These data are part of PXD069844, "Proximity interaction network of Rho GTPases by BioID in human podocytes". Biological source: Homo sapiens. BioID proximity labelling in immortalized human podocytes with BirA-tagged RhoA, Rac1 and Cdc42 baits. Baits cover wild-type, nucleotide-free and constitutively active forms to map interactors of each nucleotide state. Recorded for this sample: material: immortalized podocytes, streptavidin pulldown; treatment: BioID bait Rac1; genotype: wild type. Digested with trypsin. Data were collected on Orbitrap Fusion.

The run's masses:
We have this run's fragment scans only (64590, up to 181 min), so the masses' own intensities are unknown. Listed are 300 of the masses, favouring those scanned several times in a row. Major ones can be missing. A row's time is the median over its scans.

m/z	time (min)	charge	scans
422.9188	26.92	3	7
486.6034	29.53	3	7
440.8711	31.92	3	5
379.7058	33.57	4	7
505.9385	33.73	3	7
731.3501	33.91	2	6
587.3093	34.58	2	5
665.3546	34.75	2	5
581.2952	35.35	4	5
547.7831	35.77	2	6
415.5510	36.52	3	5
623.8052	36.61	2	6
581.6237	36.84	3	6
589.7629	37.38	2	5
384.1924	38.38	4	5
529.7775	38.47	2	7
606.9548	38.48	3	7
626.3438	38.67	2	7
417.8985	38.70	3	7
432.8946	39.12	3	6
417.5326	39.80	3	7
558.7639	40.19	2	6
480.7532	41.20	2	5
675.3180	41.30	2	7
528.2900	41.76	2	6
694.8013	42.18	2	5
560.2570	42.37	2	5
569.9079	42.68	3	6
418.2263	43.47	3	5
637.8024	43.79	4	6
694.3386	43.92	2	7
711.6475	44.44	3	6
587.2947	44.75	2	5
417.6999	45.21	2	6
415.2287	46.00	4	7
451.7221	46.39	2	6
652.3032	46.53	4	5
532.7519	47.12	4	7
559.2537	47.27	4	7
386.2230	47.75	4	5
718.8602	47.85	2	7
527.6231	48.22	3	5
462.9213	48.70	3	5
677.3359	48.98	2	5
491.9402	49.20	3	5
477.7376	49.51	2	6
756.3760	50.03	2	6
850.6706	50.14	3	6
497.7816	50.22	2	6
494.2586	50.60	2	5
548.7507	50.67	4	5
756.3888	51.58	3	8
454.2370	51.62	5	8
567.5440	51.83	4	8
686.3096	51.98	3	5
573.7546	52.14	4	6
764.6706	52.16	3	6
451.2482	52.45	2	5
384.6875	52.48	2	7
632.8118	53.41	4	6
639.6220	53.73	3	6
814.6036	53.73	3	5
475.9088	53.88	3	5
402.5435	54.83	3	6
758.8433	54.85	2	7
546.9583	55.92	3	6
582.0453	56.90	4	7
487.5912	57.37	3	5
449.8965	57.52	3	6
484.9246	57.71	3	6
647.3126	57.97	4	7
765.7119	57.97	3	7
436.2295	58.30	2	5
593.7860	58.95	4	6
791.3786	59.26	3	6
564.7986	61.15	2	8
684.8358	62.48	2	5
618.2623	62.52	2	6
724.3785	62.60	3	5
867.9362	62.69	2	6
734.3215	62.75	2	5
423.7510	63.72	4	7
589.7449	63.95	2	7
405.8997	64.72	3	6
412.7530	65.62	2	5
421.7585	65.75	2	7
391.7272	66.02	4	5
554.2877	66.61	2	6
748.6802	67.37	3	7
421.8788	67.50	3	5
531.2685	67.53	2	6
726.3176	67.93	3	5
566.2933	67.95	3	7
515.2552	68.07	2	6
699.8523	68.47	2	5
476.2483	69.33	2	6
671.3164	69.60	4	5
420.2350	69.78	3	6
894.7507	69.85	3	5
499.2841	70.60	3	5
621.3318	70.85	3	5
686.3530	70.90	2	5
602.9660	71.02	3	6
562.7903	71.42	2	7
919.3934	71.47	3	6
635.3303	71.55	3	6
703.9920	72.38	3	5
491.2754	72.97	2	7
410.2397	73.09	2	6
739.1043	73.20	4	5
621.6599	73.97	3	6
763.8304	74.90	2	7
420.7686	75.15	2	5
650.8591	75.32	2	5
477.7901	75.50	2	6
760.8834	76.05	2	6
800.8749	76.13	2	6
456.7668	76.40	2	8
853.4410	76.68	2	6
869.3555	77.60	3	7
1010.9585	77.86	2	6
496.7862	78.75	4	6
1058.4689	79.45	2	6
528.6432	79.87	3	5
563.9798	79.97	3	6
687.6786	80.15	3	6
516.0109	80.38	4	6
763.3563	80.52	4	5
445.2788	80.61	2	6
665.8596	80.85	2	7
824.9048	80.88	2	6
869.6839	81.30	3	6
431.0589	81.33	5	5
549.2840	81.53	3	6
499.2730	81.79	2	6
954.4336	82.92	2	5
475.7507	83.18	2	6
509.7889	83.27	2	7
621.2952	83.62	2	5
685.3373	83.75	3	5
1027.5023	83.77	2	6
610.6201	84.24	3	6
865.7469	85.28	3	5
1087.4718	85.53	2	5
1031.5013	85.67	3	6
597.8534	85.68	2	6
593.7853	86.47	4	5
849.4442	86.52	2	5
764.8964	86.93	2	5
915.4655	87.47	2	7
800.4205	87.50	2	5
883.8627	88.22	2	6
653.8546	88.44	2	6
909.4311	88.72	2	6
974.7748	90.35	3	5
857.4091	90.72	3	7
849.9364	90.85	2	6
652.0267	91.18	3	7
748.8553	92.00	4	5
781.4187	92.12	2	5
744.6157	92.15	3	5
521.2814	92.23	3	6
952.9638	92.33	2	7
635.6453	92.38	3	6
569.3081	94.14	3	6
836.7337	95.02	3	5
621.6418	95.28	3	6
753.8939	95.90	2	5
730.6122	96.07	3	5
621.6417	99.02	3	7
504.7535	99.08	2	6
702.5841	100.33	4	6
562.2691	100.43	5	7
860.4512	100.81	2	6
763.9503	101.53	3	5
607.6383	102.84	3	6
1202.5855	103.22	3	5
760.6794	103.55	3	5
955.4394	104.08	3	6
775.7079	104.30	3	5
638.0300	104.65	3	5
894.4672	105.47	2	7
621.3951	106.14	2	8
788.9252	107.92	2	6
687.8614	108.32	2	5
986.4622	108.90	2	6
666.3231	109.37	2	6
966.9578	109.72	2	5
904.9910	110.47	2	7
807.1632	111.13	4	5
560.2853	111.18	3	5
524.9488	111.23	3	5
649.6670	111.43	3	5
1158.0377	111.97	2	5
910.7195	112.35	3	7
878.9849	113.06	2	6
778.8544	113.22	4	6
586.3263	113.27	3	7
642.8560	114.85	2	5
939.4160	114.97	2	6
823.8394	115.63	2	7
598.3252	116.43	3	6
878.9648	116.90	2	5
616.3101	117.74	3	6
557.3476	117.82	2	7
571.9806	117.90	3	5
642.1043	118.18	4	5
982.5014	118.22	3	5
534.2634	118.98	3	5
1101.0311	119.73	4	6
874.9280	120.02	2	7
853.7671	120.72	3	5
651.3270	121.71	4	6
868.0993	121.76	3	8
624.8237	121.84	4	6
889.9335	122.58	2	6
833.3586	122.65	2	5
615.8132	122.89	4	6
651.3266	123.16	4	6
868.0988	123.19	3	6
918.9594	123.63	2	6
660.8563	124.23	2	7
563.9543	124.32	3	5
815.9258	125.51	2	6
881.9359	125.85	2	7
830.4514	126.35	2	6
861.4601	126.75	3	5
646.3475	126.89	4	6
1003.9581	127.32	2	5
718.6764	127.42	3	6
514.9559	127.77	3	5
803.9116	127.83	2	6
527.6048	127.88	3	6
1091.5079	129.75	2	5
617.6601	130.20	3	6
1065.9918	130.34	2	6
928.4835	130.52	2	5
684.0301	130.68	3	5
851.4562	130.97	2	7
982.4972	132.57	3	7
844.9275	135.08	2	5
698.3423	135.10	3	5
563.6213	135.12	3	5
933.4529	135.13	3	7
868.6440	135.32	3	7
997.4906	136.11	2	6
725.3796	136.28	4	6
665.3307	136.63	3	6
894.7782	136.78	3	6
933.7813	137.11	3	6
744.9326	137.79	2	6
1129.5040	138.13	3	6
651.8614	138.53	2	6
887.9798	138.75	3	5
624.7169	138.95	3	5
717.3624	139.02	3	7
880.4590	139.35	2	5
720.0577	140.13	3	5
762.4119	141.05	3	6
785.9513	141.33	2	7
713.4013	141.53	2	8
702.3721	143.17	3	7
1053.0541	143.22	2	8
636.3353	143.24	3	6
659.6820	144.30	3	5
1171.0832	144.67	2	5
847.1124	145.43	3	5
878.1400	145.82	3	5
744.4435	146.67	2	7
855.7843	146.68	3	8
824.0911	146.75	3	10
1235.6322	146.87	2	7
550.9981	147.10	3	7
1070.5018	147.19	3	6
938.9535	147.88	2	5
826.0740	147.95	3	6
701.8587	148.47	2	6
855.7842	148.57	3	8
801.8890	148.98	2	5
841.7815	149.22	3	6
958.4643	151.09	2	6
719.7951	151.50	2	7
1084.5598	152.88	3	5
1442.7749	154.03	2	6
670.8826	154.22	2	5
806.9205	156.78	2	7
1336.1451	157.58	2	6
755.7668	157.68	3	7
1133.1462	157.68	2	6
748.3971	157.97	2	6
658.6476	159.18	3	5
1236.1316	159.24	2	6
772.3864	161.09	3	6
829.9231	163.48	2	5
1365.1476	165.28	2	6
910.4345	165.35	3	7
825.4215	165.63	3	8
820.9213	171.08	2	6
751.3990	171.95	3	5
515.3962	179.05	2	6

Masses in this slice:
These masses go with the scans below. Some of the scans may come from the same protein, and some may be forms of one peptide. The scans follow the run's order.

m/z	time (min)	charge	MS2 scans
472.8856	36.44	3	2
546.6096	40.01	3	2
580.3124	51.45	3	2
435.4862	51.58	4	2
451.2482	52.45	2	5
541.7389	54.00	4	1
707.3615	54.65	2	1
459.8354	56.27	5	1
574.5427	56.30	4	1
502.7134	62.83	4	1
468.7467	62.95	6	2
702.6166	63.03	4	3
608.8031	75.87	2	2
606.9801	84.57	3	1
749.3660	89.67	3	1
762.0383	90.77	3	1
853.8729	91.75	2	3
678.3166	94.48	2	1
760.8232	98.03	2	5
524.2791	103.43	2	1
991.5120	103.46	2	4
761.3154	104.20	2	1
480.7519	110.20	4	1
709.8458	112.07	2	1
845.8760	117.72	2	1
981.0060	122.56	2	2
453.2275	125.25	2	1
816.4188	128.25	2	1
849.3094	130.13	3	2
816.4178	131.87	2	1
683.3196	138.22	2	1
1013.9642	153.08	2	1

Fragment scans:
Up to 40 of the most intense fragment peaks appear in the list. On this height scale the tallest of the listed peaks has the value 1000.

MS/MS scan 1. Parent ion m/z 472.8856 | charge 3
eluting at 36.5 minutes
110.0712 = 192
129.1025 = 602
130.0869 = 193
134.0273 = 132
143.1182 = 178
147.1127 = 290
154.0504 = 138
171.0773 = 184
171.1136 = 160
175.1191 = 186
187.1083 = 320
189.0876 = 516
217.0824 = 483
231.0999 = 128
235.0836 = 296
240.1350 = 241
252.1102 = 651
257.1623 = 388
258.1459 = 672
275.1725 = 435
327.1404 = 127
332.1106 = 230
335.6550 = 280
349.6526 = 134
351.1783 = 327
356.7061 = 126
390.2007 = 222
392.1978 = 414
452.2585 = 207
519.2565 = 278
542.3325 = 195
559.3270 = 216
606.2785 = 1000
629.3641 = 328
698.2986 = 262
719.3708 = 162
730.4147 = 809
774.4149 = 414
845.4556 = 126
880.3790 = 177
Peaks accounted for: y5 = 606.2785, y2-NH3 = 258.1459, b2 = 252.1102, y1-H2O = 129.1025, int(SE-CO) = 189.0876, int(SE) = 217.0824, y2 = 275.1725, y2-H2O = 257.1623, b3 = 351.1783, b2-NH3 = 235.0836, y1 = 147.1127, b5 = 698.2986, int(SED) = 332.1106, y3 = 390.2007, y1-NH3 = 130.0869, Imm-H = 110.0712, y7 = 880.3790, y6 = 719.3708, b5 2+ = 349.6526
Proposed peptides:
1. NHVK[Carboxymethyl]C[Carboxymethyl]ISEDQK - medium, 75%
From: Cell growth-regulating nucleolar protein (LYAR, Q9NX58), if the peptide is right

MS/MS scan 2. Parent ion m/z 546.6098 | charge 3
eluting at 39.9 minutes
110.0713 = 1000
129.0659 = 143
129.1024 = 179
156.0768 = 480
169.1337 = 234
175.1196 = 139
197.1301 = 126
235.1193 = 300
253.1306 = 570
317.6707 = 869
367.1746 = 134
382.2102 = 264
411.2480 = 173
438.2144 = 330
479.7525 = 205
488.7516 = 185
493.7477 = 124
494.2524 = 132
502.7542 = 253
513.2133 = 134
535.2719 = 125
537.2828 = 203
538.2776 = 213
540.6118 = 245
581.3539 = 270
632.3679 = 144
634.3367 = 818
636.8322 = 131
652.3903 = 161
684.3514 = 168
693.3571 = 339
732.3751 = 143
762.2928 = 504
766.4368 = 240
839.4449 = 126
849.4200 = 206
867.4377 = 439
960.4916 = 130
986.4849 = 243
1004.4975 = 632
Peaks accounted for: Imm-H = 110.0713, y6 2+ = 317.6707, y6 = 634.3367, b8 = 1004.4975, y2 = 253.1306, y1 = 156.0768, b7 = 867.4377, b12 2+ = 693.3571, y4 = 438.2144, y2-H2O = 235.1193, int(PVAN) = 382.2102, b8 2+ = 502.7542, precursor-H2O 3+ = 540.6118, b8-H2O = 986.4849, int(PV-CO) = 169.1337, b7-H2O = 849.4200, y5 = 537.2828, b12-H2O 2+ = 684.3514, y3 = 367.1746, b8-H2O 2+ isotope = 494.2524, int(PV) = 197.1301, a7 = 839.4449, b8-H2O 2+ = 493.7477
Proposed peptides:
1. EQDQRPLHPVANPH - high, 99%
From: Cell growth-regulating nucleolar protein (LYAR, Q9NX58)

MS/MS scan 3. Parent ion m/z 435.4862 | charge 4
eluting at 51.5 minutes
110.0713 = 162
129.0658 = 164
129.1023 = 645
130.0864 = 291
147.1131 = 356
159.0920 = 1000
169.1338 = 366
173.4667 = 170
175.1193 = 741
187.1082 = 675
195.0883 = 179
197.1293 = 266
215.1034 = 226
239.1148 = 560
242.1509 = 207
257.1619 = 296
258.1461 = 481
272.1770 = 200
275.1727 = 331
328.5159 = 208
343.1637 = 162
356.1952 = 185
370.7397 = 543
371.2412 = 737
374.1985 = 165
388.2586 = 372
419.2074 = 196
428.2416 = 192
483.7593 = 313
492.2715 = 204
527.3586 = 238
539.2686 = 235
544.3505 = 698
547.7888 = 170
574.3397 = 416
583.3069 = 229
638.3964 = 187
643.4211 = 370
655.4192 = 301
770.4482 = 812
Peaks accounted for: Imm-W = 159.0920, y1-H2O = 129.1023, b2 = 239.1148, y2-NH3 = 258.1461, y4 = 574.3397, y3 = 388.2586, y1 = 147.1131, y2 = 275.1727, b8 2+ = 483.7593, y2-H2O = 257.1619, y1-NH3 = 130.0864, b9-NH3 2+ = 539.2686, b10 2+ = 583.3069, b9 2+ = 547.7888, Imm-H = 110.0713
Proposed peptides:
1. THKGDIK[Carboxymethyl]QQAWIQK - low, 55%
2. THK[Carboxymethyl]GDIKQQAWIQK - very low, 15%
The doubt is over which residue is modified.
From: Cell growth-regulating nucleolar protein (LYAR, Q9NX58), if the peptide is right

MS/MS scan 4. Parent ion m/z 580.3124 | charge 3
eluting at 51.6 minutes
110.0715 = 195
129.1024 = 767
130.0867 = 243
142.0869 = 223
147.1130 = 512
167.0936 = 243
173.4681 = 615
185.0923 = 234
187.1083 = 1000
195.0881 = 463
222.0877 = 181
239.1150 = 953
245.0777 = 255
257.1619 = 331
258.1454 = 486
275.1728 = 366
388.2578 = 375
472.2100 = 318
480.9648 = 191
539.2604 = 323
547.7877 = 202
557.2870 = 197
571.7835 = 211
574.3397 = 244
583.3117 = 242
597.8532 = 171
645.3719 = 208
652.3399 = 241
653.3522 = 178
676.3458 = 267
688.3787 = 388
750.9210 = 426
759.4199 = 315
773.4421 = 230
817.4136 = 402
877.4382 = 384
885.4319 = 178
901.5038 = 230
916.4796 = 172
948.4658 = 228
Peaks accounted for: b2 = 239.1150, y1-H2O = 129.1024, y1 = 147.1130, y2-NH3 = 258.1454, y12 2+ = 750.9210, y3 = 388.2578, y2 = 275.1728, y2-H2O = 257.1619, b5 = 539.2604, b11 2+ = 676.3458, y4 = 574.3397, y1-NH3 = 130.0867, b10 2+ = 583.3117, b6 = 652.3399, y6 = 773.4421, y7 = 901.5038, y5 = 645.3719, b9 2+ = 547.7877, Imm-H = 110.0715
Proposed peptides:
1. THKGDIK[Carboxymethyl]QQAWIQK - medium, 75%
From: Cell growth-regulating nucleolar protein (LYAR, Q9NX58), if the peptide is right

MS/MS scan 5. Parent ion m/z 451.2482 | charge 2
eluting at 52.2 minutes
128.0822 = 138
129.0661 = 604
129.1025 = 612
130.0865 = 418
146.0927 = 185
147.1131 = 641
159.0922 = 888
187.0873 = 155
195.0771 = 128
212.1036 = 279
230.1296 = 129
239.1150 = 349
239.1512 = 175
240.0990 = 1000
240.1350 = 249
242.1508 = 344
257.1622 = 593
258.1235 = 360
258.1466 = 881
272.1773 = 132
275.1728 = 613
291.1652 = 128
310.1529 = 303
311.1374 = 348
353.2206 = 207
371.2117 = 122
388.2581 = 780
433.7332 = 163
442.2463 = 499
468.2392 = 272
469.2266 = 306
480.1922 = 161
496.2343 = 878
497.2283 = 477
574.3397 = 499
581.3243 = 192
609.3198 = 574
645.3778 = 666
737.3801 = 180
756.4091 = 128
Peaks accounted for: b2-NH3 = 240.0990, Imm-W = 159.0922, y2-NH3 = 258.1466, b4-H2O = 496.2343, y3 = 388.2581, y5 = 645.3778, y1 = 147.1131, y2 = 275.1728, y1-H2O = 129.1025, y2-H2O = 257.1622, b5-H2O = 609.3198, precursor-H2O 2+ = 442.2463, y4 = 574.3397, y1-NH3 = 130.0865, int(AW) = 258.1235, b2-H2O = 239.1150, b3-NH3 = 311.1374, int(IQ) = 242.1508, b3-H2O = 310.1529, b6-H2O = 737.3801, int(AW-CO) = 230.1296, y6-NH3 = 756.4091, int(AWI) = 371.2117
Proposed peptides:
1. QQAWIQK - high, 99%
From: Cell growth-regulating nucleolar protein (LYAR, Q9NX58)

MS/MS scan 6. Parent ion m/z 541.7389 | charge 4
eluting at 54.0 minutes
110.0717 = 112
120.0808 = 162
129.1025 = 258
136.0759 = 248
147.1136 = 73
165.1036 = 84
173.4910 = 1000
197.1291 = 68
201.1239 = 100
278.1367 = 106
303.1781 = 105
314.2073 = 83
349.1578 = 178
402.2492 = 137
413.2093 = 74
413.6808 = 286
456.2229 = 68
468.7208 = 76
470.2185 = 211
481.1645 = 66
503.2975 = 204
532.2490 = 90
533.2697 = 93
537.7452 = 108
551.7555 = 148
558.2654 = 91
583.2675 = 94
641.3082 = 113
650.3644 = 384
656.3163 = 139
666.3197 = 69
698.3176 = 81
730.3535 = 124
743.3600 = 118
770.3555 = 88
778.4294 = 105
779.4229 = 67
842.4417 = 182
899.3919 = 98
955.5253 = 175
Peaks accounted for: b7 2+ = 413.6808, Imm-Y = 136.0759, b8 2+ = 470.2185, b6 2+ = 349.1578, b9 2+ = 551.7555, y5 = 641.3082, Imm-H = 110.0717, y7 = 899.3919, b5 = 583.2675, y6 = 770.3555
Proposed peptides:
1. RDSSHNELYYEEAEHER - high, 99%
From: Vang-like protein 1 (VANGL1, Q8TAA9)

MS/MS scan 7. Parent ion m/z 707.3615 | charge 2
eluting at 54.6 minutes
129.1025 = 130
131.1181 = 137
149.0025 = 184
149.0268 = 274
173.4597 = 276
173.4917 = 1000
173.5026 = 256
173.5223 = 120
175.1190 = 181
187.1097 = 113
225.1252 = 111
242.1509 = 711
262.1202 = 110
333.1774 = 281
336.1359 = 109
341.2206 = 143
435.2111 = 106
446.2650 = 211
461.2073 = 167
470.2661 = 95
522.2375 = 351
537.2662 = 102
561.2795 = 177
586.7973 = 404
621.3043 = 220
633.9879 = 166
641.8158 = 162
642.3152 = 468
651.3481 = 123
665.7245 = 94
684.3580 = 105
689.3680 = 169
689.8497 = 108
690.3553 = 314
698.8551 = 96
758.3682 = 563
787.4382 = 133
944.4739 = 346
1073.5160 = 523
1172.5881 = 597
Peaks accounted for: b2 = 242.1509, y9 = 1172.5881, y6 = 758.3682, y8 = 1073.5160, y10-NH3 2+ = 642.3152, y9 2+ = 586.7973, y4 = 522.2375, y7 = 944.4739, y5 = 621.3043, y1 = 175.1190, y10-H2O 2+ = 641.8158, b3 = 341.2206, int(VS) = 187.1097, b2-NH3 = 225.1252, y2 = 336.1359, y3 = 435.2111, y8 2+ = 537.2662, precursor-NH3 2+ = 698.8551, b4 = 470.2661
Proposed peptides:
1. IQVEK[Carboxymethyl]HVSVC[Carboxymethyl]R - medium, 75%
From: Cell growth-regulating nucleolar protein (LYAR, Q9NX58), if the peptide is right

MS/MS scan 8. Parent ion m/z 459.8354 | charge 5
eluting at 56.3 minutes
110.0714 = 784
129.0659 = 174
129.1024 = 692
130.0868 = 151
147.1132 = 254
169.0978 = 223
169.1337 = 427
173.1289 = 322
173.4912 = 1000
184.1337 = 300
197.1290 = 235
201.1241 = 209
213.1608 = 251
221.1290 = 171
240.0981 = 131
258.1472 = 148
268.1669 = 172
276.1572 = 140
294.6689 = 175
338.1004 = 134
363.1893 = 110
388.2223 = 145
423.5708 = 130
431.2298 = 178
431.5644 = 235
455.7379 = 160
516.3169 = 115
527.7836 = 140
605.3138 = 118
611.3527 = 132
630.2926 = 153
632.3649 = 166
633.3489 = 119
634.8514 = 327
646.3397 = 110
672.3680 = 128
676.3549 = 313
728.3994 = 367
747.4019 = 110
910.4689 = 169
Peaks accounted for: Imm-H = 110.0714, y1-H2O = 129.1024, y6 = 676.3549, y1 = 147.1132, y12 3+ isotope = 431.5644, y12 3+ = 431.2298, int(PVA) = 268.1669, y8 = 910.4689, y8 2+ = 455.7379, y1-NH3 = 130.0868, y2-H2O = 258.1472, y2 = 276.1572, b2-H2O = 240.0981, y5 = 605.3138, y12 2+ = 646.3397, y3 = 363.1893
Proposed peptides:
1. EQDQRPLHPVANPHAEIST[Formyl]K - very low, 35%
From: Cell growth-regulating nucleolar protein (LYAR, Q9NX58), if the peptide is right

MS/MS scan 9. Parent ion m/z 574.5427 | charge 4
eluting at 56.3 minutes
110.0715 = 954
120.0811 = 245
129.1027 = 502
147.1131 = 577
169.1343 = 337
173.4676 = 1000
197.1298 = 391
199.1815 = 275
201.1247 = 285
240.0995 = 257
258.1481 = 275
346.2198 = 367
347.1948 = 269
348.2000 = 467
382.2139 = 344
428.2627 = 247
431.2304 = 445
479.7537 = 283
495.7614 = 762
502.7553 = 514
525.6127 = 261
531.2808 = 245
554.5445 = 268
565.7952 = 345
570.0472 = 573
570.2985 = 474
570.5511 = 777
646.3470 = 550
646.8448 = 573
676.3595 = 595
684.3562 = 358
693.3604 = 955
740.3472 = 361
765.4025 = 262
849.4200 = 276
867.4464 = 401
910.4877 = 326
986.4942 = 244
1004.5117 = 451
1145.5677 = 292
Peaks accounted for: b12 2+ = 693.3604, Imm-H = 110.0715, precursor-NH3 4+ isotope = 570.5511, y6 = 676.3595, y1 = 147.1131, precursor-H2O 4+ = 570.0472, y12 2+ isotope = 646.8448, y12 2+ = 646.3470, b8 2+ = 502.7553, y1-H2O = 129.1027, precursor-NH3 4+ = 570.2985, b8 = 1004.5117, y12 3+ = 431.2304, b7 = 867.4464, int(PV) = 197.1298, b12-H2O 2+ = 684.3562, int(PVAN) = 382.2139, int(PV-CO) = 169.1343, y8 = 910.4877, int(IS) = 201.1247, b7-H2O = 849.4200, y2-H2O = 258.1481, b2-H2O = 240.0995, b8-H2O = 986.4942
Proposed peptides:
1. EQDQRPLHPVANPHAEIST[Formyl]K - very low, 20%
2. EQDQRPLHPVANPHAEIS[Formyl]TK - very low, 15%
The doubt is over which residue is modified.
From: Cell growth-regulating nucleolar protein (LYAR, Q9NX58), if the peptide is right

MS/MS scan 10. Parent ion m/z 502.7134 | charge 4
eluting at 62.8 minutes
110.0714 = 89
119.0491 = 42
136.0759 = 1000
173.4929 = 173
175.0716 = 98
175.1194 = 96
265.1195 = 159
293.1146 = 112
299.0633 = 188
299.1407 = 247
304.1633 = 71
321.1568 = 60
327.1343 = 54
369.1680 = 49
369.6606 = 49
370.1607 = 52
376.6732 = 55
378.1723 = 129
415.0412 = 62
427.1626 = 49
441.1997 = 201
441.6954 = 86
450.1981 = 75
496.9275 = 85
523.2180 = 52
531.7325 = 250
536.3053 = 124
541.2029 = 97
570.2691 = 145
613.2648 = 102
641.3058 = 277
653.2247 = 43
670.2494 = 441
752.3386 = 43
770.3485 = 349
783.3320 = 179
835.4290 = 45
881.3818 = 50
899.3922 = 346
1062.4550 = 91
Against scan 6, the neutral mass is about 156.10 Da lighter. The peaks in common include that scan's y5, y6 and y7. Shifted by that mass: scan 6's b5 to 427.1626 (b4 here).
Peaks accounted for: Imm-Y = 136.0759, b6 = 670.2494, y6 = 770.3485, y7 = 899.3922, y5 = 641.3058, y8 2+ = 531.7325, int(YY-CO) = 299.1407, y7-H2O 2+ = 441.1997, b7 = 783.3320, int(YE-CO) = 265.1195, y4 = 570.2691, int(YE) = 293.1146, y9 2+ = 613.2648, a2 = 175.0716, b5 = 541.2029, y1 = 175.1194, y8 = 1062.4550, Imm-H = 110.0714, y7 2+ = 450.1981, y2 = 304.1633, y5 2+ = 321.1568, y6-H2O 2+ = 376.6732, int(YY) = 327.1343, y8-NH3 2+ = 523.2180, y7-H2O = 881.3818, b4 = 427.1626, y6-H2O = 752.3386, b6-NH3 = 653.2247
Proposed peptides:
1. DSSHNELYYEEAEHER - high, 99%
From: Vang-like protein 1 (VANGL1, Q8TAA9)

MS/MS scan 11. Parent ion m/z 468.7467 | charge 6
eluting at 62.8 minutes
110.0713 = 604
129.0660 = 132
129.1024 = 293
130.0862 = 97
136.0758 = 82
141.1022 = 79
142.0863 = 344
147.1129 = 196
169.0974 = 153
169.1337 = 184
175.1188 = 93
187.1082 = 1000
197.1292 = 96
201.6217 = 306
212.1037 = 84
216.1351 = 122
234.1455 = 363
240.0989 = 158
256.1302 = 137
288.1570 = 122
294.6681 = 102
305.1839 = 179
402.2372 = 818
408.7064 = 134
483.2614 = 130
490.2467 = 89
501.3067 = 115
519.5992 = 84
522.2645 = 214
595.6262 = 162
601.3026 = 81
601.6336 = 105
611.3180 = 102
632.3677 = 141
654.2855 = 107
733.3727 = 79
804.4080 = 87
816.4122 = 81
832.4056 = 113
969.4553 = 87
Peaks accounted for: y4 = 402.2372, Imm-H = 110.0713, y2 = 234.1455, y4 2+ = 201.6217, y1-H2O = 129.1024, y1 = 147.1129, int(PV-CO) = 169.1337, y3 = 305.1839, b2-H2O = 240.0989, int(PA) = 169.0974, int(PAS) = 256.1302, y2-H2O = 216.1351, y3-NH3 = 288.1570, y5 = 501.3067, y1-NH3 = 130.0862, int(PV) = 197.1292, int(NP) = 212.1037, int(PA-CO) = 141.1022, b13-NH3 2+ = 733.3727
Proposed peptides:
1. EQDQRPLHPVANPHAEISTK[Carboxymethyl]VPASK - very low, 30%
From: Cell growth-regulating nucleolar protein (LYAR, Q9NX58), if the peptide is right

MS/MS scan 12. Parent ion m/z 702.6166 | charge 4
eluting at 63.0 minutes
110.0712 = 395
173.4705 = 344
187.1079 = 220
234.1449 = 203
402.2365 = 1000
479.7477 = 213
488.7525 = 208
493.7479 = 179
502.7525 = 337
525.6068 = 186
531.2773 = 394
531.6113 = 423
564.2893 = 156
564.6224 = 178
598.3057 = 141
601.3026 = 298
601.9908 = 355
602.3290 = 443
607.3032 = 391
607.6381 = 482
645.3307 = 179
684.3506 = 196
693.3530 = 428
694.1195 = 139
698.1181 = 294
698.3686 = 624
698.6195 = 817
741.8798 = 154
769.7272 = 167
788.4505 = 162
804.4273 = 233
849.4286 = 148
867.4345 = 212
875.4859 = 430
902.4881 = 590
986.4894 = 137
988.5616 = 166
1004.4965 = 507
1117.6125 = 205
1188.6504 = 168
Against scan 2, the neutral mass is about 1169.63 Da heavier. The peaks in common include scan 2's b7, b8, b8 2+ and b12 2+. Moved by the same mass, divided by the ion's charge: that scan's y6 2+ to 902.4881 (y17 2+ here).
Peaks accounted for: y4 = 402.2365, precursor-NH3 4+ isotope = 698.6195, precursor-NH3 4+ = 698.3686, y17 2+ = 902.4881, b8 = 1004.4965, b16 3+ isotope = 607.6381, y17 3+ isotope = 602.3290, y8 = 875.4859, b12 2+ = 693.3530, Imm-H = 110.0712, b16 3+ = 607.3032, y17 3+ = 601.9908, b8 2+ = 502.7525, precursor-H2O 4+ = 698.1181, y15 2+ = 804.4273, b7 = 867.4345, y10 = 1117.6125, y2 = 234.1449, b12-H2O 2+ = 684.3506, b8-H2O 2+ = 493.7479, b15 3+ isotope = 564.6224, y11 = 1188.6504, b20 3+ = 769.7272, y9 = 988.5616, y7 = 788.4505, b15 3+ = 564.2893, b13 2+ = 741.8798, b7-H2O = 849.4286, b8-H2O = 986.4894
Proposed peptides:
1. EQDQRPLHPVANPHAEISTK[Carboxymethyl]VPASK - medium, 70%
From: Cell growth-regulating nucleolar protein (LYAR, Q9NX58), if the peptide is right

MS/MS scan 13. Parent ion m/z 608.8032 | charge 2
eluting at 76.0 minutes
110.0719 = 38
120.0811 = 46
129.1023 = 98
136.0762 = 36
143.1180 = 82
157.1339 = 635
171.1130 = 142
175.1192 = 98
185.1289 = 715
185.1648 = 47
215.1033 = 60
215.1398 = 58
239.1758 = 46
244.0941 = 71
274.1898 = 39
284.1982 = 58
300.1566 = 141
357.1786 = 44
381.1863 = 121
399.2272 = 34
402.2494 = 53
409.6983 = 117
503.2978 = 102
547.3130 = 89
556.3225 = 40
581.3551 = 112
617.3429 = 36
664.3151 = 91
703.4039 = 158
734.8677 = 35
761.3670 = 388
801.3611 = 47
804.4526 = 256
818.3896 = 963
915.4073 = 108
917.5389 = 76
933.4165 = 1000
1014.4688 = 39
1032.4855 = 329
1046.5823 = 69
Peaks accounted for: y8 = 933.4165, y7 = 818.3896, b2 = 185.1289, a2 = 157.1339, y6 = 761.3670, y9 = 1032.4855, y6 2+ = 381.1863, y7 2+ = 409.6983, y8-H2O = 915.4073, y4 = 503.2978, y1 = 175.1192, y5 = 664.3151, int(VD) = 215.1033, b3 = 284.1982, y3 = 402.2494, y7-NH3 = 801.3611, y2 = 274.1898, y9-H2O = 1014.4688, b4 = 399.2272
Proposed peptides:
1. ALVDGPC[Carboxymethyl]TQVR - high, 99%
From: Large ribosomal subunit protein eL14 (RPL14, P50914)

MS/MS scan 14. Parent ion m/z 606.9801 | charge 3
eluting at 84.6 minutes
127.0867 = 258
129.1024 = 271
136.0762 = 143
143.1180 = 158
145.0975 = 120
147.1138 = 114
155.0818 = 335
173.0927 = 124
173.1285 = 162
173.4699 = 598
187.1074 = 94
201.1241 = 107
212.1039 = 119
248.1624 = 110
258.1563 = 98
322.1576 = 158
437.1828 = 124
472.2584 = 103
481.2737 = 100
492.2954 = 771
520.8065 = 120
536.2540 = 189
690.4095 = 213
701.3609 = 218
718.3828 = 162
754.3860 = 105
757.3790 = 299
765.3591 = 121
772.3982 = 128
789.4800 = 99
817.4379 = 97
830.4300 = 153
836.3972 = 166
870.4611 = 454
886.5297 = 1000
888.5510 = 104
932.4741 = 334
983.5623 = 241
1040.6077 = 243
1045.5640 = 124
Peaks accounted for: b7 = 870.4611, b6 = 757.3790, y6-CH4SO = 701.3609, y4 = 536.2540, y7 = 836.3972, y2 = 322.1576, y7-CH4SO = 772.3982, y3 = 437.1828, y6 = 765.3591, b4-H2O = 481.2737, y2-CH4SO = 258.1563
Proposed peptides:
1. KLQEEELLATQVDM[Oxidation]R - high, 99%
From: Coiled-coil domain-containing protein 50 (CCDC50, Q8IVM0)

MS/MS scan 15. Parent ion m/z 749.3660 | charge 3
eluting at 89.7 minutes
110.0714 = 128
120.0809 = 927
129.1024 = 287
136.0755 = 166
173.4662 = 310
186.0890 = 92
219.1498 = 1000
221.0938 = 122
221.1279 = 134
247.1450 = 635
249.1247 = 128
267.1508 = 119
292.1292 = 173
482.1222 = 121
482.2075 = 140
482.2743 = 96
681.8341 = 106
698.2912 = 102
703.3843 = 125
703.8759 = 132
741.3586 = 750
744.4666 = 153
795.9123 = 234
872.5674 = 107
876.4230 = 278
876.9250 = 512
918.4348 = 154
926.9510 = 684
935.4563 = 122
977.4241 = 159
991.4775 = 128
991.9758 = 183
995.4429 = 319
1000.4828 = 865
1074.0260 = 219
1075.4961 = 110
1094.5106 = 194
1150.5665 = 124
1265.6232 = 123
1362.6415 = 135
Peaks accounted for: a2 = 219.1498, Imm-F = 120.0809, y17 2+ = 1000.4828, y16 2+ = 926.9510, b2 = 247.1450, y15 2+ isotope = 876.9250, y1-H2O = 129.1024, y15 2+ = 876.4230, y14 2+ = 795.9123, y18 2+ = 1074.0260, y17-NH3 2+ = 991.9758, y16-NH3 2+ = 918.4348, y6 = 744.4666, int(FT-CO) = 221.1279, y17-H2O 2+ = 991.4775, int(FT) = 249.1247, y12 2+ = 703.3843, y7 = 872.5674, int(NA) = 186.0890
Proposed peptides:
1. VFFTC[Carboxymethyl]NAC[Carboxymethyl]GESVKKIQVEK - fairly high, 90%
From: Cell growth-regulating nucleolar protein (LYAR, Q9NX58)

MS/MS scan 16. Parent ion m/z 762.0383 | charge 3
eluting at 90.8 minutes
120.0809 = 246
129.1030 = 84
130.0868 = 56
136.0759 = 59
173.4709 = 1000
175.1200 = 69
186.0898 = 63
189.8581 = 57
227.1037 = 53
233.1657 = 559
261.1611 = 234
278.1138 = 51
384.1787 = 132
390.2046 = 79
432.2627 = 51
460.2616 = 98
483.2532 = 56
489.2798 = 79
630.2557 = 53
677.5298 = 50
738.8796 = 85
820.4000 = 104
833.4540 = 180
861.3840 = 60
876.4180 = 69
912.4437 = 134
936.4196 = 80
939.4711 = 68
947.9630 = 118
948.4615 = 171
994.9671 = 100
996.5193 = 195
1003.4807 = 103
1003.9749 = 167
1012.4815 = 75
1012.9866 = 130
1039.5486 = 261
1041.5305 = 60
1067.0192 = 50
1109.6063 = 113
Peaks accounted for: a2 = 233.1657, Imm-F = 120.0809, b2 = 261.1611, y9 = 996.5193, y8 = 833.4540, y17 2+ isotope = 948.4615, y18-NH3 2+ = 1003.9749, y16 2+ = 912.4437, y18 2+ isotope = 1012.9866, y17 2+ = 947.9630, y10 = 1109.6063, y18-H2O 2+ = 1003.4807, y4 = 489.2798, b3 = 390.2046, y18 2+ = 1012.4815, y1 = 175.1200, int(GQ) = 186.0898, Imm-Y = 136.0759, int(YN) = 278.1138
Proposed peptides:
1. FIEAGQYNS[Formyl]HLYGTSVQSVR - very low, 35%
From: Disks large homolog 4 (DLG4, P78352), if the peptide is right

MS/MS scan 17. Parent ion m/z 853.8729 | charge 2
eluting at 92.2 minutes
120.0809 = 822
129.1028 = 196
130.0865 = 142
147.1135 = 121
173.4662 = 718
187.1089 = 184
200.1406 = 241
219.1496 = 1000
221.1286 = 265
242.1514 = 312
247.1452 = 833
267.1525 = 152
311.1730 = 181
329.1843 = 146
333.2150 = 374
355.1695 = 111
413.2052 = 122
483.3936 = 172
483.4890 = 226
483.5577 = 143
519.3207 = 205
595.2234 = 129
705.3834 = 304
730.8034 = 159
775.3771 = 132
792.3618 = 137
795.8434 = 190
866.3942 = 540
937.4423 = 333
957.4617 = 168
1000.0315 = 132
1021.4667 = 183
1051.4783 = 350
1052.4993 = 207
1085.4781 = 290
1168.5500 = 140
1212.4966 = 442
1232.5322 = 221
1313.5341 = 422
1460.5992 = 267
Against scan 15, the neutral mass is about 539.34 Da lighter. Recurring here: scan 15's b2. Moved by the same mass, divided by the ion's charge: that scan's y7 to 333.2150 (y2 here), y17 2+ to 730.8034 (y12 2+ here).
Peaks accounted for: a2 = 219.1496, b2 = 247.1452, Imm-F = 120.0809, y7 = 866.3942, y10 = 1212.4966, y11 = 1313.5341, y2 = 333.2150, y9 = 1051.4783, y8 = 937.4423, y6 = 705.3834, y12 = 1460.5992, y4 = 519.3207, y1-H2O = 129.1028, int(SV) = 187.1089, y12 2+ = 730.8034, y1-NH3 = 130.0865, y1 = 147.1135
Proposed peptides:
1. VFFTC[Carboxymethyl]NAC[Carboxymethyl]GESVK[Carboxymethyl]K - medium, 75%
From: Cell growth-regulating nucleolar protein (LYAR, Q9NX58), if the peptide is right

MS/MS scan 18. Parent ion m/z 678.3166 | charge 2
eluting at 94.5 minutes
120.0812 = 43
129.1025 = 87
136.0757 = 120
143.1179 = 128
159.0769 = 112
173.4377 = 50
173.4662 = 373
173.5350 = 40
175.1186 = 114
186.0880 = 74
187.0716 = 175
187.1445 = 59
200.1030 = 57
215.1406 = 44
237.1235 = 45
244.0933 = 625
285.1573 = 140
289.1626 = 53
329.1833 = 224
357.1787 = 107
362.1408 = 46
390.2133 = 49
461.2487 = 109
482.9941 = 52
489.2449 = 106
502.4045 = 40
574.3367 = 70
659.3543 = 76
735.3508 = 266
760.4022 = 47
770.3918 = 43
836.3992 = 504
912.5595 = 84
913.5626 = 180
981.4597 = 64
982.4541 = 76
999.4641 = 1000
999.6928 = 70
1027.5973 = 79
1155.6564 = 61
Peaks accounted for: y8 = 999.4641, b3 = 244.0933, y7 = 836.3992, y6 = 735.3508, a4 = 329.1833, b2 = 187.0716, Imm-Y = 136.0757, y1 = 175.1186, a2 = 159.0769, y4 = 461.2487, b4 = 357.1787, y5 = 574.3367, y8-H2O = 981.4597, y2 = 289.1626, y3 = 390.2133
Proposed peptides:
1. DAGIYTC[Carboxymethyl]IATNR - high, 99%
From: Palladin (PALLD, Q8WX93)

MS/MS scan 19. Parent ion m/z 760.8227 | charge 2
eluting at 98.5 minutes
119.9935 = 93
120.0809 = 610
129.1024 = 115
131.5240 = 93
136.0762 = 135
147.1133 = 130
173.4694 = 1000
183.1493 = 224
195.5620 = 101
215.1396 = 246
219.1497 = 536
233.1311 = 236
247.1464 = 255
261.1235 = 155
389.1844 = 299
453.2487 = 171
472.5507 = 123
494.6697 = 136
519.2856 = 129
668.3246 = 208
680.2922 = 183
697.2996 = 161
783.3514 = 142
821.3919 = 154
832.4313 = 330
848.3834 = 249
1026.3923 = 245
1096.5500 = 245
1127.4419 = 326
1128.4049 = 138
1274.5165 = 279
Peaks accounted for: Imm-F = 120.0809, a2 = 219.1497, y10 = 1127.4419, y11 = 1274.5165, b2 = 247.1464, y9 = 1026.3923, y6 = 680.2922, y1 = 147.1133, y5 = 519.2856, y1-H2O = 129.1024
Proposed peptides:
1. VFFTC[Carboxymethyl]NAC[Carboxymethyl]GESVK - high, 99%
From: Cell growth-regulating nucleolar protein (LYAR, Q9NX58)

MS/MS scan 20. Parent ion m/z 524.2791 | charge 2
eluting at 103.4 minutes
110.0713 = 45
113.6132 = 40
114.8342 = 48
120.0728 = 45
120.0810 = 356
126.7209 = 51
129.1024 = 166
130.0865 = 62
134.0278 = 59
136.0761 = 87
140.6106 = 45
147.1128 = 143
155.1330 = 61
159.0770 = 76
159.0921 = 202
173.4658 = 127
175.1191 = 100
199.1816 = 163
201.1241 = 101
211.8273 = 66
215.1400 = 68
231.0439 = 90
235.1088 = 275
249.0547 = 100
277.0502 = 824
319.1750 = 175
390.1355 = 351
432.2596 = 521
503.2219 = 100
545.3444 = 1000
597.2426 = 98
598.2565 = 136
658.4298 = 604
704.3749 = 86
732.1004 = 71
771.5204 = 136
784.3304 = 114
Peaks accounted for: y5 = 545.3444, b2 = 277.0502, y6 = 658.4298, y4 = 432.2596, b3 = 390.1355, y3 = 319.1750, y7 = 771.5204, int(IS) = 201.1241, b4 = 503.2219, a2 = 249.0547, y1 = 175.1191, a1 = 134.0278
Proposed peptides:
1. C[Carboxymethyl]DIIIISGR - high, 99%
From: Vigilin (HDLBP, Q00341)

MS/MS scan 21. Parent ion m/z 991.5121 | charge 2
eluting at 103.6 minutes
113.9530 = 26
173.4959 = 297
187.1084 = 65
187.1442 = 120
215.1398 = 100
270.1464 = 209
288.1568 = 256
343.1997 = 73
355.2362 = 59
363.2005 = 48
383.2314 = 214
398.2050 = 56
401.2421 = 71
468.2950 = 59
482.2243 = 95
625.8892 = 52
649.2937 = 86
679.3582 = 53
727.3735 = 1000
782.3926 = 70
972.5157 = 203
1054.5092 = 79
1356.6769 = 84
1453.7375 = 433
Peaks accounted for: y14 2+ = 727.3735, y14 = 1453.7375, b3 = 288.1568, b4-H2O = 383.2314, b3-H2O = 270.1464, y9 = 972.5157, int(TI-CO) = 187.1442, int(TI) = 215.1398, int(PPTGE) = 482.2243, y6 = 649.2937, y13 = 1356.6769, int(TIQ) = 343.1997, b4 = 401.2421, y15-H2O 2+ = 782.3926, b2 = 187.1084, y3 = 363.2005
Proposed peptides:
1. SVTIQPPTGEPLLGNDSTR - fairly high, 90%
From: Vang-like protein 1 (VANGL1, Q8TAA9)

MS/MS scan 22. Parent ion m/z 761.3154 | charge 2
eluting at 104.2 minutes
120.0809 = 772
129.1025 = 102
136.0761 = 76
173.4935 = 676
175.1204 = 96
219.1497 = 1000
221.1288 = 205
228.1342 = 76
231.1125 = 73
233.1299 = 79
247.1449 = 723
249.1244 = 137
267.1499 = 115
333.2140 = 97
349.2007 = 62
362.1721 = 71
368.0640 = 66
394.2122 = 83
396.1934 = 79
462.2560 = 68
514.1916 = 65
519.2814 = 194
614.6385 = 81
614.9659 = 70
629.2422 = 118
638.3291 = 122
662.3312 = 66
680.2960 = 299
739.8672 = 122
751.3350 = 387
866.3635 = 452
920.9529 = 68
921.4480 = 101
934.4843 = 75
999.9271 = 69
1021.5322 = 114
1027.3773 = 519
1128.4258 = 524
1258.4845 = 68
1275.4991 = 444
Relative to scan 19, the neutral mass is about 0.99 Da heavier. Shared peaks include that scan's b2, y5 and y6. Shifted by that mass: that scan's y9 to 1027.3773, y10 to 1128.4258, y11 to 1275.4991.
Peaks accounted for: a2 = 219.1497, Imm-F = 120.0809, b2 = 247.1449, y10 = 1128.4258, y9 = 1027.3773, y8 = 866.3635, y11 = 1275.4991, y7 = 751.3350, y6 = 680.2960, int(FT-CO) = 221.1288, y5 = 519.2814, int(FT) = 249.1244, y11-H2O 2+ = 629.2422, y1-H2O = 129.1025, y3 = 333.2140, b3 = 394.2122, int(FFT) = 396.1934, int(FT-H2O) = 231.1125, y11-NH3 = 1258.4845, y4 = 462.2560, y9 2+ = 514.1916
Proposed peptides:
1. VFFTC[Carboxymethyl]N[Deamidated]AC[Carboxymethyl]GESVK - high, 99%
From: Cell growth-regulating nucleolar protein (LYAR, Q9NX58)

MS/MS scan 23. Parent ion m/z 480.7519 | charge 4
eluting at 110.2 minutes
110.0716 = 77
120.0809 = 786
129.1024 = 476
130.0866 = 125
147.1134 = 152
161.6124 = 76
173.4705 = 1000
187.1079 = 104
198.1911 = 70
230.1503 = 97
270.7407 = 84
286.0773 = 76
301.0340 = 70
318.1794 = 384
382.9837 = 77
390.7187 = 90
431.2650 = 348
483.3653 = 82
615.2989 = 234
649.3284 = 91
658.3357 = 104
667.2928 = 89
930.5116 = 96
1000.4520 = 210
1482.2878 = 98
Peaks accounted for: Imm-F = 120.0809, y1-H2O = 129.1024, y3 = 318.1794, y4 = 431.2650, b10 2+ = 615.2989, y1 = 147.1134, y1-NH3 = 130.0866, b2 = 230.1503, Imm-H = 110.0716
Proposed peptides:
1. TKYDNLHLEDLFIGNK - fairly high, 90%
From: Nucleoside diphosphate kinase homolog 7 (NME7, Q9Y5B8)

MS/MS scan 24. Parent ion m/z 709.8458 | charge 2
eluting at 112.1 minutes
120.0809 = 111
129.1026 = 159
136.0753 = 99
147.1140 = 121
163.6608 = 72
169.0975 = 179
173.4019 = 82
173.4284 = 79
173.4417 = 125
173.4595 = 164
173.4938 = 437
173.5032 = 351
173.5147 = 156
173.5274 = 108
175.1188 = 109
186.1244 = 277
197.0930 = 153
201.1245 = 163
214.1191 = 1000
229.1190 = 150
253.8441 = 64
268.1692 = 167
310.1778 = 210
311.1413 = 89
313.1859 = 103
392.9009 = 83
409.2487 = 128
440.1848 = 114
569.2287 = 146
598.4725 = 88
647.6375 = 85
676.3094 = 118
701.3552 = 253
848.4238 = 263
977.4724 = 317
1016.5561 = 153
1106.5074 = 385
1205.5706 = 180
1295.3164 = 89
Peaks accounted for: b2 = 214.1191, y8 = 1106.5074, y7 = 977.4724, a2 = 186.1244, y6 = 848.4238, y5 = 701.3552, y2 = 310.1778, y9 = 1205.5706, int(VE-CO) = 201.1245, y1-H2O = 129.1026, b2-NH3 = 197.0930, int(VE) = 229.1190, int(EEFY) = 569.2287, y3 = 409.2487, y1 = 147.1140, int(EFY) = 440.1848, Imm-F = 120.0809, b3 = 313.1859, Imm-Y = 136.0753, int(FY) = 311.1413
Proposed peptides:
1. VNVEEFYEVYK - high, 99%
From: Nucleoside diphosphate kinase homolog 7 (NME7, Q9Y5B8)

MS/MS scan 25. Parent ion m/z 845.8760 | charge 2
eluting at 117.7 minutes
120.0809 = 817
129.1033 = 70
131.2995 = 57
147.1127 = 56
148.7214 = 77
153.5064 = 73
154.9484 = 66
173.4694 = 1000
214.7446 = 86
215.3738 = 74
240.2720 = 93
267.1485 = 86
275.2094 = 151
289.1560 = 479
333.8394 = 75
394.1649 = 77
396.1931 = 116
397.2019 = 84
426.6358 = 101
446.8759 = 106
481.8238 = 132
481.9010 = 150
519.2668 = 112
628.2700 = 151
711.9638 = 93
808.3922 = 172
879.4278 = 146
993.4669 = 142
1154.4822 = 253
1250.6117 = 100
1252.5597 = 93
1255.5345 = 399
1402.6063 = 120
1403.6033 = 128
Peaks accounted for: Imm-F = 120.0809, b2 = 289.1560, y11 = 1255.5345, y10 = 1154.4822, y7 = 808.3922, y11 2+ = 628.2700, y2 = 275.2094, y8 = 879.4278, y9 = 993.4669, y12 isotope = 1403.6033, y12 = 1402.6063, int(FFT) = 396.1931, b4-H2O = 519.2668, y1-H2O = 129.1033, y1 = 147.1127
Proposed peptides:
1. [Acetyl]-VFFTC[Carboxymethyl]NAC[Carboxymethyl]GESVKK - high, 99%
From: Cell growth-regulating nucleolar protein (LYAR, Q9NX58)

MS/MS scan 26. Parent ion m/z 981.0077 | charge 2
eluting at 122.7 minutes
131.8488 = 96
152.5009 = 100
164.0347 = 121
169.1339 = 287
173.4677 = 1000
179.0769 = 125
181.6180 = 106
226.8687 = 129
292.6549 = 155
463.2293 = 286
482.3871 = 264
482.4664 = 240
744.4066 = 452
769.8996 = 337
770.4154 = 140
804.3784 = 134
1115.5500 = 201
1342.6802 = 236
Peaks accounted for: y7 = 744.4066, y15 2+ = 769.8996, y4 = 463.2293, y13 = 1342.6802, y10 = 1115.5500
Proposed peptides:
1. [Gln->pyro-Glu]-QLPTPVGAVQQDPALSSNR - fairly high, 90%
From: Casein kinase I isoform gamma-3 (CSNK1G3, Q9Y6M4)

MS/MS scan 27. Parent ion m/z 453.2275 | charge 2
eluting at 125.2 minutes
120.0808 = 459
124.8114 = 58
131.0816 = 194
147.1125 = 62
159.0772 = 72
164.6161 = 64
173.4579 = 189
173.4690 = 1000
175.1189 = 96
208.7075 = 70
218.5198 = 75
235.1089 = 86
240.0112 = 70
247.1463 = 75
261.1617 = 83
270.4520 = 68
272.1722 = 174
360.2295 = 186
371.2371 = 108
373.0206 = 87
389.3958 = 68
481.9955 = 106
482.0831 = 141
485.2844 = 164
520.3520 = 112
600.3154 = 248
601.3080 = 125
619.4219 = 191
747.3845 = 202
Peaks accounted for: Imm-F = 120.0808, y5 = 600.3154, y6 = 747.3845, a2 = 131.0816, y2 = 272.1722, y4 = 485.2844, y3 = 371.2371, y1 = 175.1189, b2 = 159.0772
Proposed peptides:
1. SAFDNVPR - high, 99%
From: Cell growth-regulating nucleolar protein (LYAR, Q9NX58)

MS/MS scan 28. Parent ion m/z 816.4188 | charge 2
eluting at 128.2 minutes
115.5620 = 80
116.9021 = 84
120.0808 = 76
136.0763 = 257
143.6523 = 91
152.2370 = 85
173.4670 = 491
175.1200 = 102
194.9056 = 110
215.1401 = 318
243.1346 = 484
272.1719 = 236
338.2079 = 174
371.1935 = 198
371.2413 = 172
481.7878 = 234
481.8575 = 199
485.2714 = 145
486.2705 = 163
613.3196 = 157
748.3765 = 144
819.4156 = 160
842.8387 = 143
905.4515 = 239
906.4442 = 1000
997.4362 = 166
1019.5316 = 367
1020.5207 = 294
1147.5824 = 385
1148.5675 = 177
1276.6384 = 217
Relative to scan 27, the neutral mass is about 726.38 Da heavier. Recurring here: scan 27's y1, y2 and y3.
Peaks accounted for: y8 = 906.4442, b2 = 243.1346, y10 = 1147.5824, y9 = 1019.5316, a2 = 215.1401, y2 = 272.1719, y11 = 1276.6384, int(LEQ) = 371.1935, b3-H2O = 338.2079, y3 = 371.2413, y4 = 486.2705, y7 = 819.4156, b5 = 613.3196, b4 = 485.2714, y6 = 748.3765, y1 = 175.1200, Imm-F = 120.0808
Proposed peptides:
1. ELLEQISAFDN[Deamidated]VPR - high, 99%
From: Cell growth-regulating nucleolar protein (LYAR, Q9NX58)

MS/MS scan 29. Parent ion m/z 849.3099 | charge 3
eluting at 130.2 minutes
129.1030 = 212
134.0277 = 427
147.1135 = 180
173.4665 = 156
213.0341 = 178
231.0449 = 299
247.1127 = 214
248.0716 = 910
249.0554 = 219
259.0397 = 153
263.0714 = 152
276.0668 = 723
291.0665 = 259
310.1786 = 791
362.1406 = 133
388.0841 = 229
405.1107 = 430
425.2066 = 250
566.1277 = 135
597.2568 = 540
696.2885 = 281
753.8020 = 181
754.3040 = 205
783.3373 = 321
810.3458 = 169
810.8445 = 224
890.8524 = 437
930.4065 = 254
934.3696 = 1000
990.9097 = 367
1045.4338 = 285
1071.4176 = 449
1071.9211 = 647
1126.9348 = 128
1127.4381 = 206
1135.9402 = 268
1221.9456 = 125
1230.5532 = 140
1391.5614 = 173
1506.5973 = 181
Peaks accounted for: y15 2+ = 934.3696, a2 = 248.0716, y2 = 310.1786, b2 = 276.0668, y17 2+ isotope = 1071.9211, y5 = 597.2568, y17 2+ = 1071.4176, y14 2+ = 890.8524, b3 = 405.1107, y16 2+ = 990.9097, y6 = 783.3373, int(SC[Carboxymethyl]-H2O) = 231.0449, y8 = 1045.4338, y11 2+ = 696.2885, y18 2+ = 1135.9402, int(C[Carboxymethyl]E) = 291.0665, y7 = 930.4065, y3 = 425.2066, b3-NH3 = 388.0841, y13 2+ isotope = 810.8445, int(SC[Carboxymethyl]) = 249.0554, y1-H2O = 129.1030, y18-NH3 2+ = 1127.4381, y12 2+ isotope = 754.3040, y12 2+ = 753.8020, y12 = 1506.5973, y1 = 147.1135, y11 = 1391.5614, y13 2+ = 810.3458, b2-NH3 = 259.0397, int(C[Carboxymethyl]E-CO) = 263.0714, y10 = 1230.5532, b4 = 566.1277, int(C[Carboxymethyl]LS) = 362.1406, y18-H2O 2+ = 1126.9348
Proposed peptides:
1. NC[Carboxymethyl]EC[Carboxymethyl]LSC[Carboxymethyl]IDC[Carboxymethyl]GKDFWGDDYK - high, 99%
From: Cell growth-regulating nucleolar protein (LYAR, Q9NX58)

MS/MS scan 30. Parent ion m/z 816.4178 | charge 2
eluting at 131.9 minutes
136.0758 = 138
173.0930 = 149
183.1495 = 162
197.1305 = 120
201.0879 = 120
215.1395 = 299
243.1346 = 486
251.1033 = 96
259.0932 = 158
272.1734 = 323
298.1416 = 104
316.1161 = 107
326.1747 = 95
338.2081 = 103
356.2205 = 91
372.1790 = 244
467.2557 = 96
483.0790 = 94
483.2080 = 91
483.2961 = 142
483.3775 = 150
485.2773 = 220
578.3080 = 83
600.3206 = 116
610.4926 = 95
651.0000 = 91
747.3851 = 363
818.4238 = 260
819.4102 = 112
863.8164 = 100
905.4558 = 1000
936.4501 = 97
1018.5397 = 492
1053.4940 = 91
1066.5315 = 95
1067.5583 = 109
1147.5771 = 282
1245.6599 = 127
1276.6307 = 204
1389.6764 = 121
Same precursor as scan 28, but 4 min later. A modification may sit on another residue here, which would move the fragments between the two sites. The peaks in common include that scan's b2, y2, y10 and y11.
Peaks accounted for: y8 = 905.4558, y9 = 1018.5397, b2 = 243.1346, y6 = 747.3851, y2 = 272.1734, a2 = 215.1395, y10 = 1147.5771, y7 = 818.4238, int(LEQ[Deamidated]) = 372.1790, y4 = 485.2773, y11 = 1276.6307, int(EQ[Deamidated]) = 259.0932, int(VP) = 197.1305, y5 = 600.3206, b3-H2O = 338.2081, b4-H2O = 467.2557, b3 = 356.2205
Proposed peptides:
1. ELLEQ[Deamidated]ISAFDNVPR - high, 99%
From: Cell growth-regulating nucleolar protein (LYAR, Q9NX58)

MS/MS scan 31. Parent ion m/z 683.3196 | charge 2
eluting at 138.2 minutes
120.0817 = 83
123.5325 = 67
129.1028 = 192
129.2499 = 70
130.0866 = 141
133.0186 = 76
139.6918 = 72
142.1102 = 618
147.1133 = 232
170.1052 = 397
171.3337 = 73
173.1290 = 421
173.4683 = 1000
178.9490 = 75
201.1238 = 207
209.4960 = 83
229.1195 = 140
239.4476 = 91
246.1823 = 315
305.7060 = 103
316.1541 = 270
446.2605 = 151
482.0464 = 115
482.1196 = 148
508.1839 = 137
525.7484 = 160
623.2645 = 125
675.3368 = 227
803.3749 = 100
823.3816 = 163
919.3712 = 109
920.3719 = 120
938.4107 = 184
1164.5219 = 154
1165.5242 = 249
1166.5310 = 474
Peaks accounted for: a2 = 173.1290, y2 = 246.1823, int(TDV) = 316.1541, y9 = 1165.5242, y1 = 147.1133, b2 = 201.1238, y1-H2O = 129.1028, y1-NH3 = 130.0866
Proposed peptides:
1. ISQEERC[Carboxymethyl]TDVK - fairly high, 90%
From: Isoform 4 of Small ribosomal subunit protein eS24 (RPS24, P62847-4)

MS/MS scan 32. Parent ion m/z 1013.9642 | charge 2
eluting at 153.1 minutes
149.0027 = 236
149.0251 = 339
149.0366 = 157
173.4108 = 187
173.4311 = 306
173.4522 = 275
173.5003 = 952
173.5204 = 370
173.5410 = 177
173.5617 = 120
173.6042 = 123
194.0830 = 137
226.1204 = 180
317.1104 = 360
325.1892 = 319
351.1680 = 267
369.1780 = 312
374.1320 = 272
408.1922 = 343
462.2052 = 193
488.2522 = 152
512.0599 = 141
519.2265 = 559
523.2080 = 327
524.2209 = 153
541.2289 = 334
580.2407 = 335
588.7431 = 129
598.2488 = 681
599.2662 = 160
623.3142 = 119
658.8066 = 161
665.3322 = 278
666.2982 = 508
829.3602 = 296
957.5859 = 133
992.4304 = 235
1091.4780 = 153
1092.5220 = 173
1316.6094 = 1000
Peaks accounted for: y11 = 1316.6094, b7 = 598.2488, y5 = 519.2265, y6 = 666.2982, int(GSGD) = 317.1104, b5-H2O = 408.1922, b7-H2O = 580.2407, b6 = 541.2289, int(PQV) = 325.1892, b4 = 369.1780, y7 = 829.3602, b4-H2O = 351.1680, y8 = 992.4304, y4 = 462.2052, int(PQ) = 226.1204, y11 2+ = 658.8066, y9 = 1091.4780, int(PQVY) = 488.2522
Proposed peptides:
1. [Gln->pyro-Glu]-QLGSGDGIPQVYYFGPC[Carboxymethyl]GK - high, 99%
From: Casein kinase I isoform gamma-3 (CSNK1G3, Q9Y6M4)

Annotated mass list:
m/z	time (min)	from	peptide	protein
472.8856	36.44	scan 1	NHVK[Carboxymethyl]C[Carboxymethyl]ISEDQK (uncertain)	LYAR, if the peptide is right
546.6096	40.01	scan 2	EQDQRPLHPVANPH	LYAR
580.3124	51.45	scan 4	THKGDIK[Carboxymethyl]QQAWIQK (uncertain)	LYAR, if the peptide is right
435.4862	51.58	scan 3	THKGDIK[Carboxymethyl]QQAWIQK (uncertain)	LYAR, if the peptide is right
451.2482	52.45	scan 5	QQAWIQK	LYAR
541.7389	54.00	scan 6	RDSSHNELYYEEAEHER	VANGL1
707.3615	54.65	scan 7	IQVEK[Carboxymethyl]HVSVC[Carboxymethyl]R (uncertain)	LYAR, if the peptide is right
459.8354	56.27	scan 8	EQDQRPLHPVANPHAEIST[Formyl]K (only a guess)	LYAR, if the peptide is right
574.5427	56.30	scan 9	EQDQRPLHPVANPHAEIST[Formyl]K (only a guess)	LYAR, if the peptide is right
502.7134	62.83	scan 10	DSSHNELYYEEAEHER	VANGL1
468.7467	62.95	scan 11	EQDQRPLHPVANPHAEISTK[Carboxymethyl]VPASK (only a guess)	LYAR, if the peptide is right
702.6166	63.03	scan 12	EQDQRPLHPVANPHAEISTK[Carboxymethyl]VPASK (uncertain)	LYAR, if the peptide is right
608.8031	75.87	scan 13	ALVDGPC[Carboxymethyl]TQVR	RPL14
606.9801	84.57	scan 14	KLQEEELLATQVDM[Oxidation]R	CCDC50
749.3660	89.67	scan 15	VFFTC[Carboxymethyl]NAC[Carboxymethyl]GESVKKIQVEK	LYAR
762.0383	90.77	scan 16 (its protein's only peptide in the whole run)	FIEAGQYNS[Formyl]HLYGTSVQSVR (only a guess)	DLG4, if the peptide is right (rests on one peptide)
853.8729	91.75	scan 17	VFFTC[Carboxymethyl]NAC[Carboxymethyl]GESVK[Carboxymethyl]K (uncertain)	LYAR, if the peptide is right
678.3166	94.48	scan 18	DAGIYTC[Carboxymethyl]IATNR	PALLD
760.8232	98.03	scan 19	VFFTC[Carboxymethyl]NAC[Carboxymethyl]GESVK	LYAR
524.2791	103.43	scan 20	C[Carboxymethyl]DIIIISGR	HDLBP
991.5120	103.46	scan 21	SVTIQPPTGEPLLGNDSTR	VANGL1
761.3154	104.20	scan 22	VFFTC[Carboxymethyl]N[Deamidated]AC[Carboxymethyl]GESVK	LYAR
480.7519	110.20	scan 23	TKYDNLHLEDLFIGNK	NME7
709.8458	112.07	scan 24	VNVEEFYEVYK	NME7
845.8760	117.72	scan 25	[Acetyl]-VFFTC[Carboxymethyl]NAC[Carboxymethyl]GESVKK	LYAR
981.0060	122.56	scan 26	[Gln->pyro-Glu]-QLPTPVGAVQQDPALSSNR	CSNK1G3
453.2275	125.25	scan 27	SAFDNVPR	LYAR
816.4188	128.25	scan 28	ELLEQISAFDN[Deamidated]VPR	LYAR
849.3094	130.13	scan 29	NC[Carboxymethyl]EC[Carboxymethyl]LSC[Carboxymethyl]IDC[Carboxymethyl]GKDFWGDDYK	LYAR
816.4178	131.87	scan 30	ELLEQ[Deamidated]ISAFDNVPR	LYAR
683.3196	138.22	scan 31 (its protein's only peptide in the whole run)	ISQEERC[Carboxymethyl]TDVK	RPS24 (rests on one peptide)
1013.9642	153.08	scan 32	[Gln->pyro-Glu]-QLGSGDGIPQVYYFGPC[Carboxymethyl]GK	CSNK1G3

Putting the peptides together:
- Scans 2, 5, 15, 19, 22, 25, 27, 28, 29 and 30: 8 peptides of Cell growth-regulating nucleolar protein (LYAR, Q9NX58). These scans cover residues 2-20, 27-46, 74-80, 96-109 and 149-162 of its 379 residues. Scans 1, 3, 4, 7, 8, 9, 11, 12 and 17 may belong here too.
- Scans 6, 10 and 21: 3 peptides of Vang-like protein 1 (VANGL1, Q8TAA9). These scans cover residues 45-63 and 336-352 of its 524 residues.
- Scans 23 and 24: 2 peptides of Nucleoside diphosphate kinase homolog 7 (NME7, Q9Y5B8). These scans cover residues 50-65 and 279-289 of its 376 residues.
- Scans 26 and 32: 2 peptides of Casein kinase I isoform gamma-3 (CSNK1G3, Q9Y6M4). These scans cover residues 92-110 and 329-347 of its 447 residues.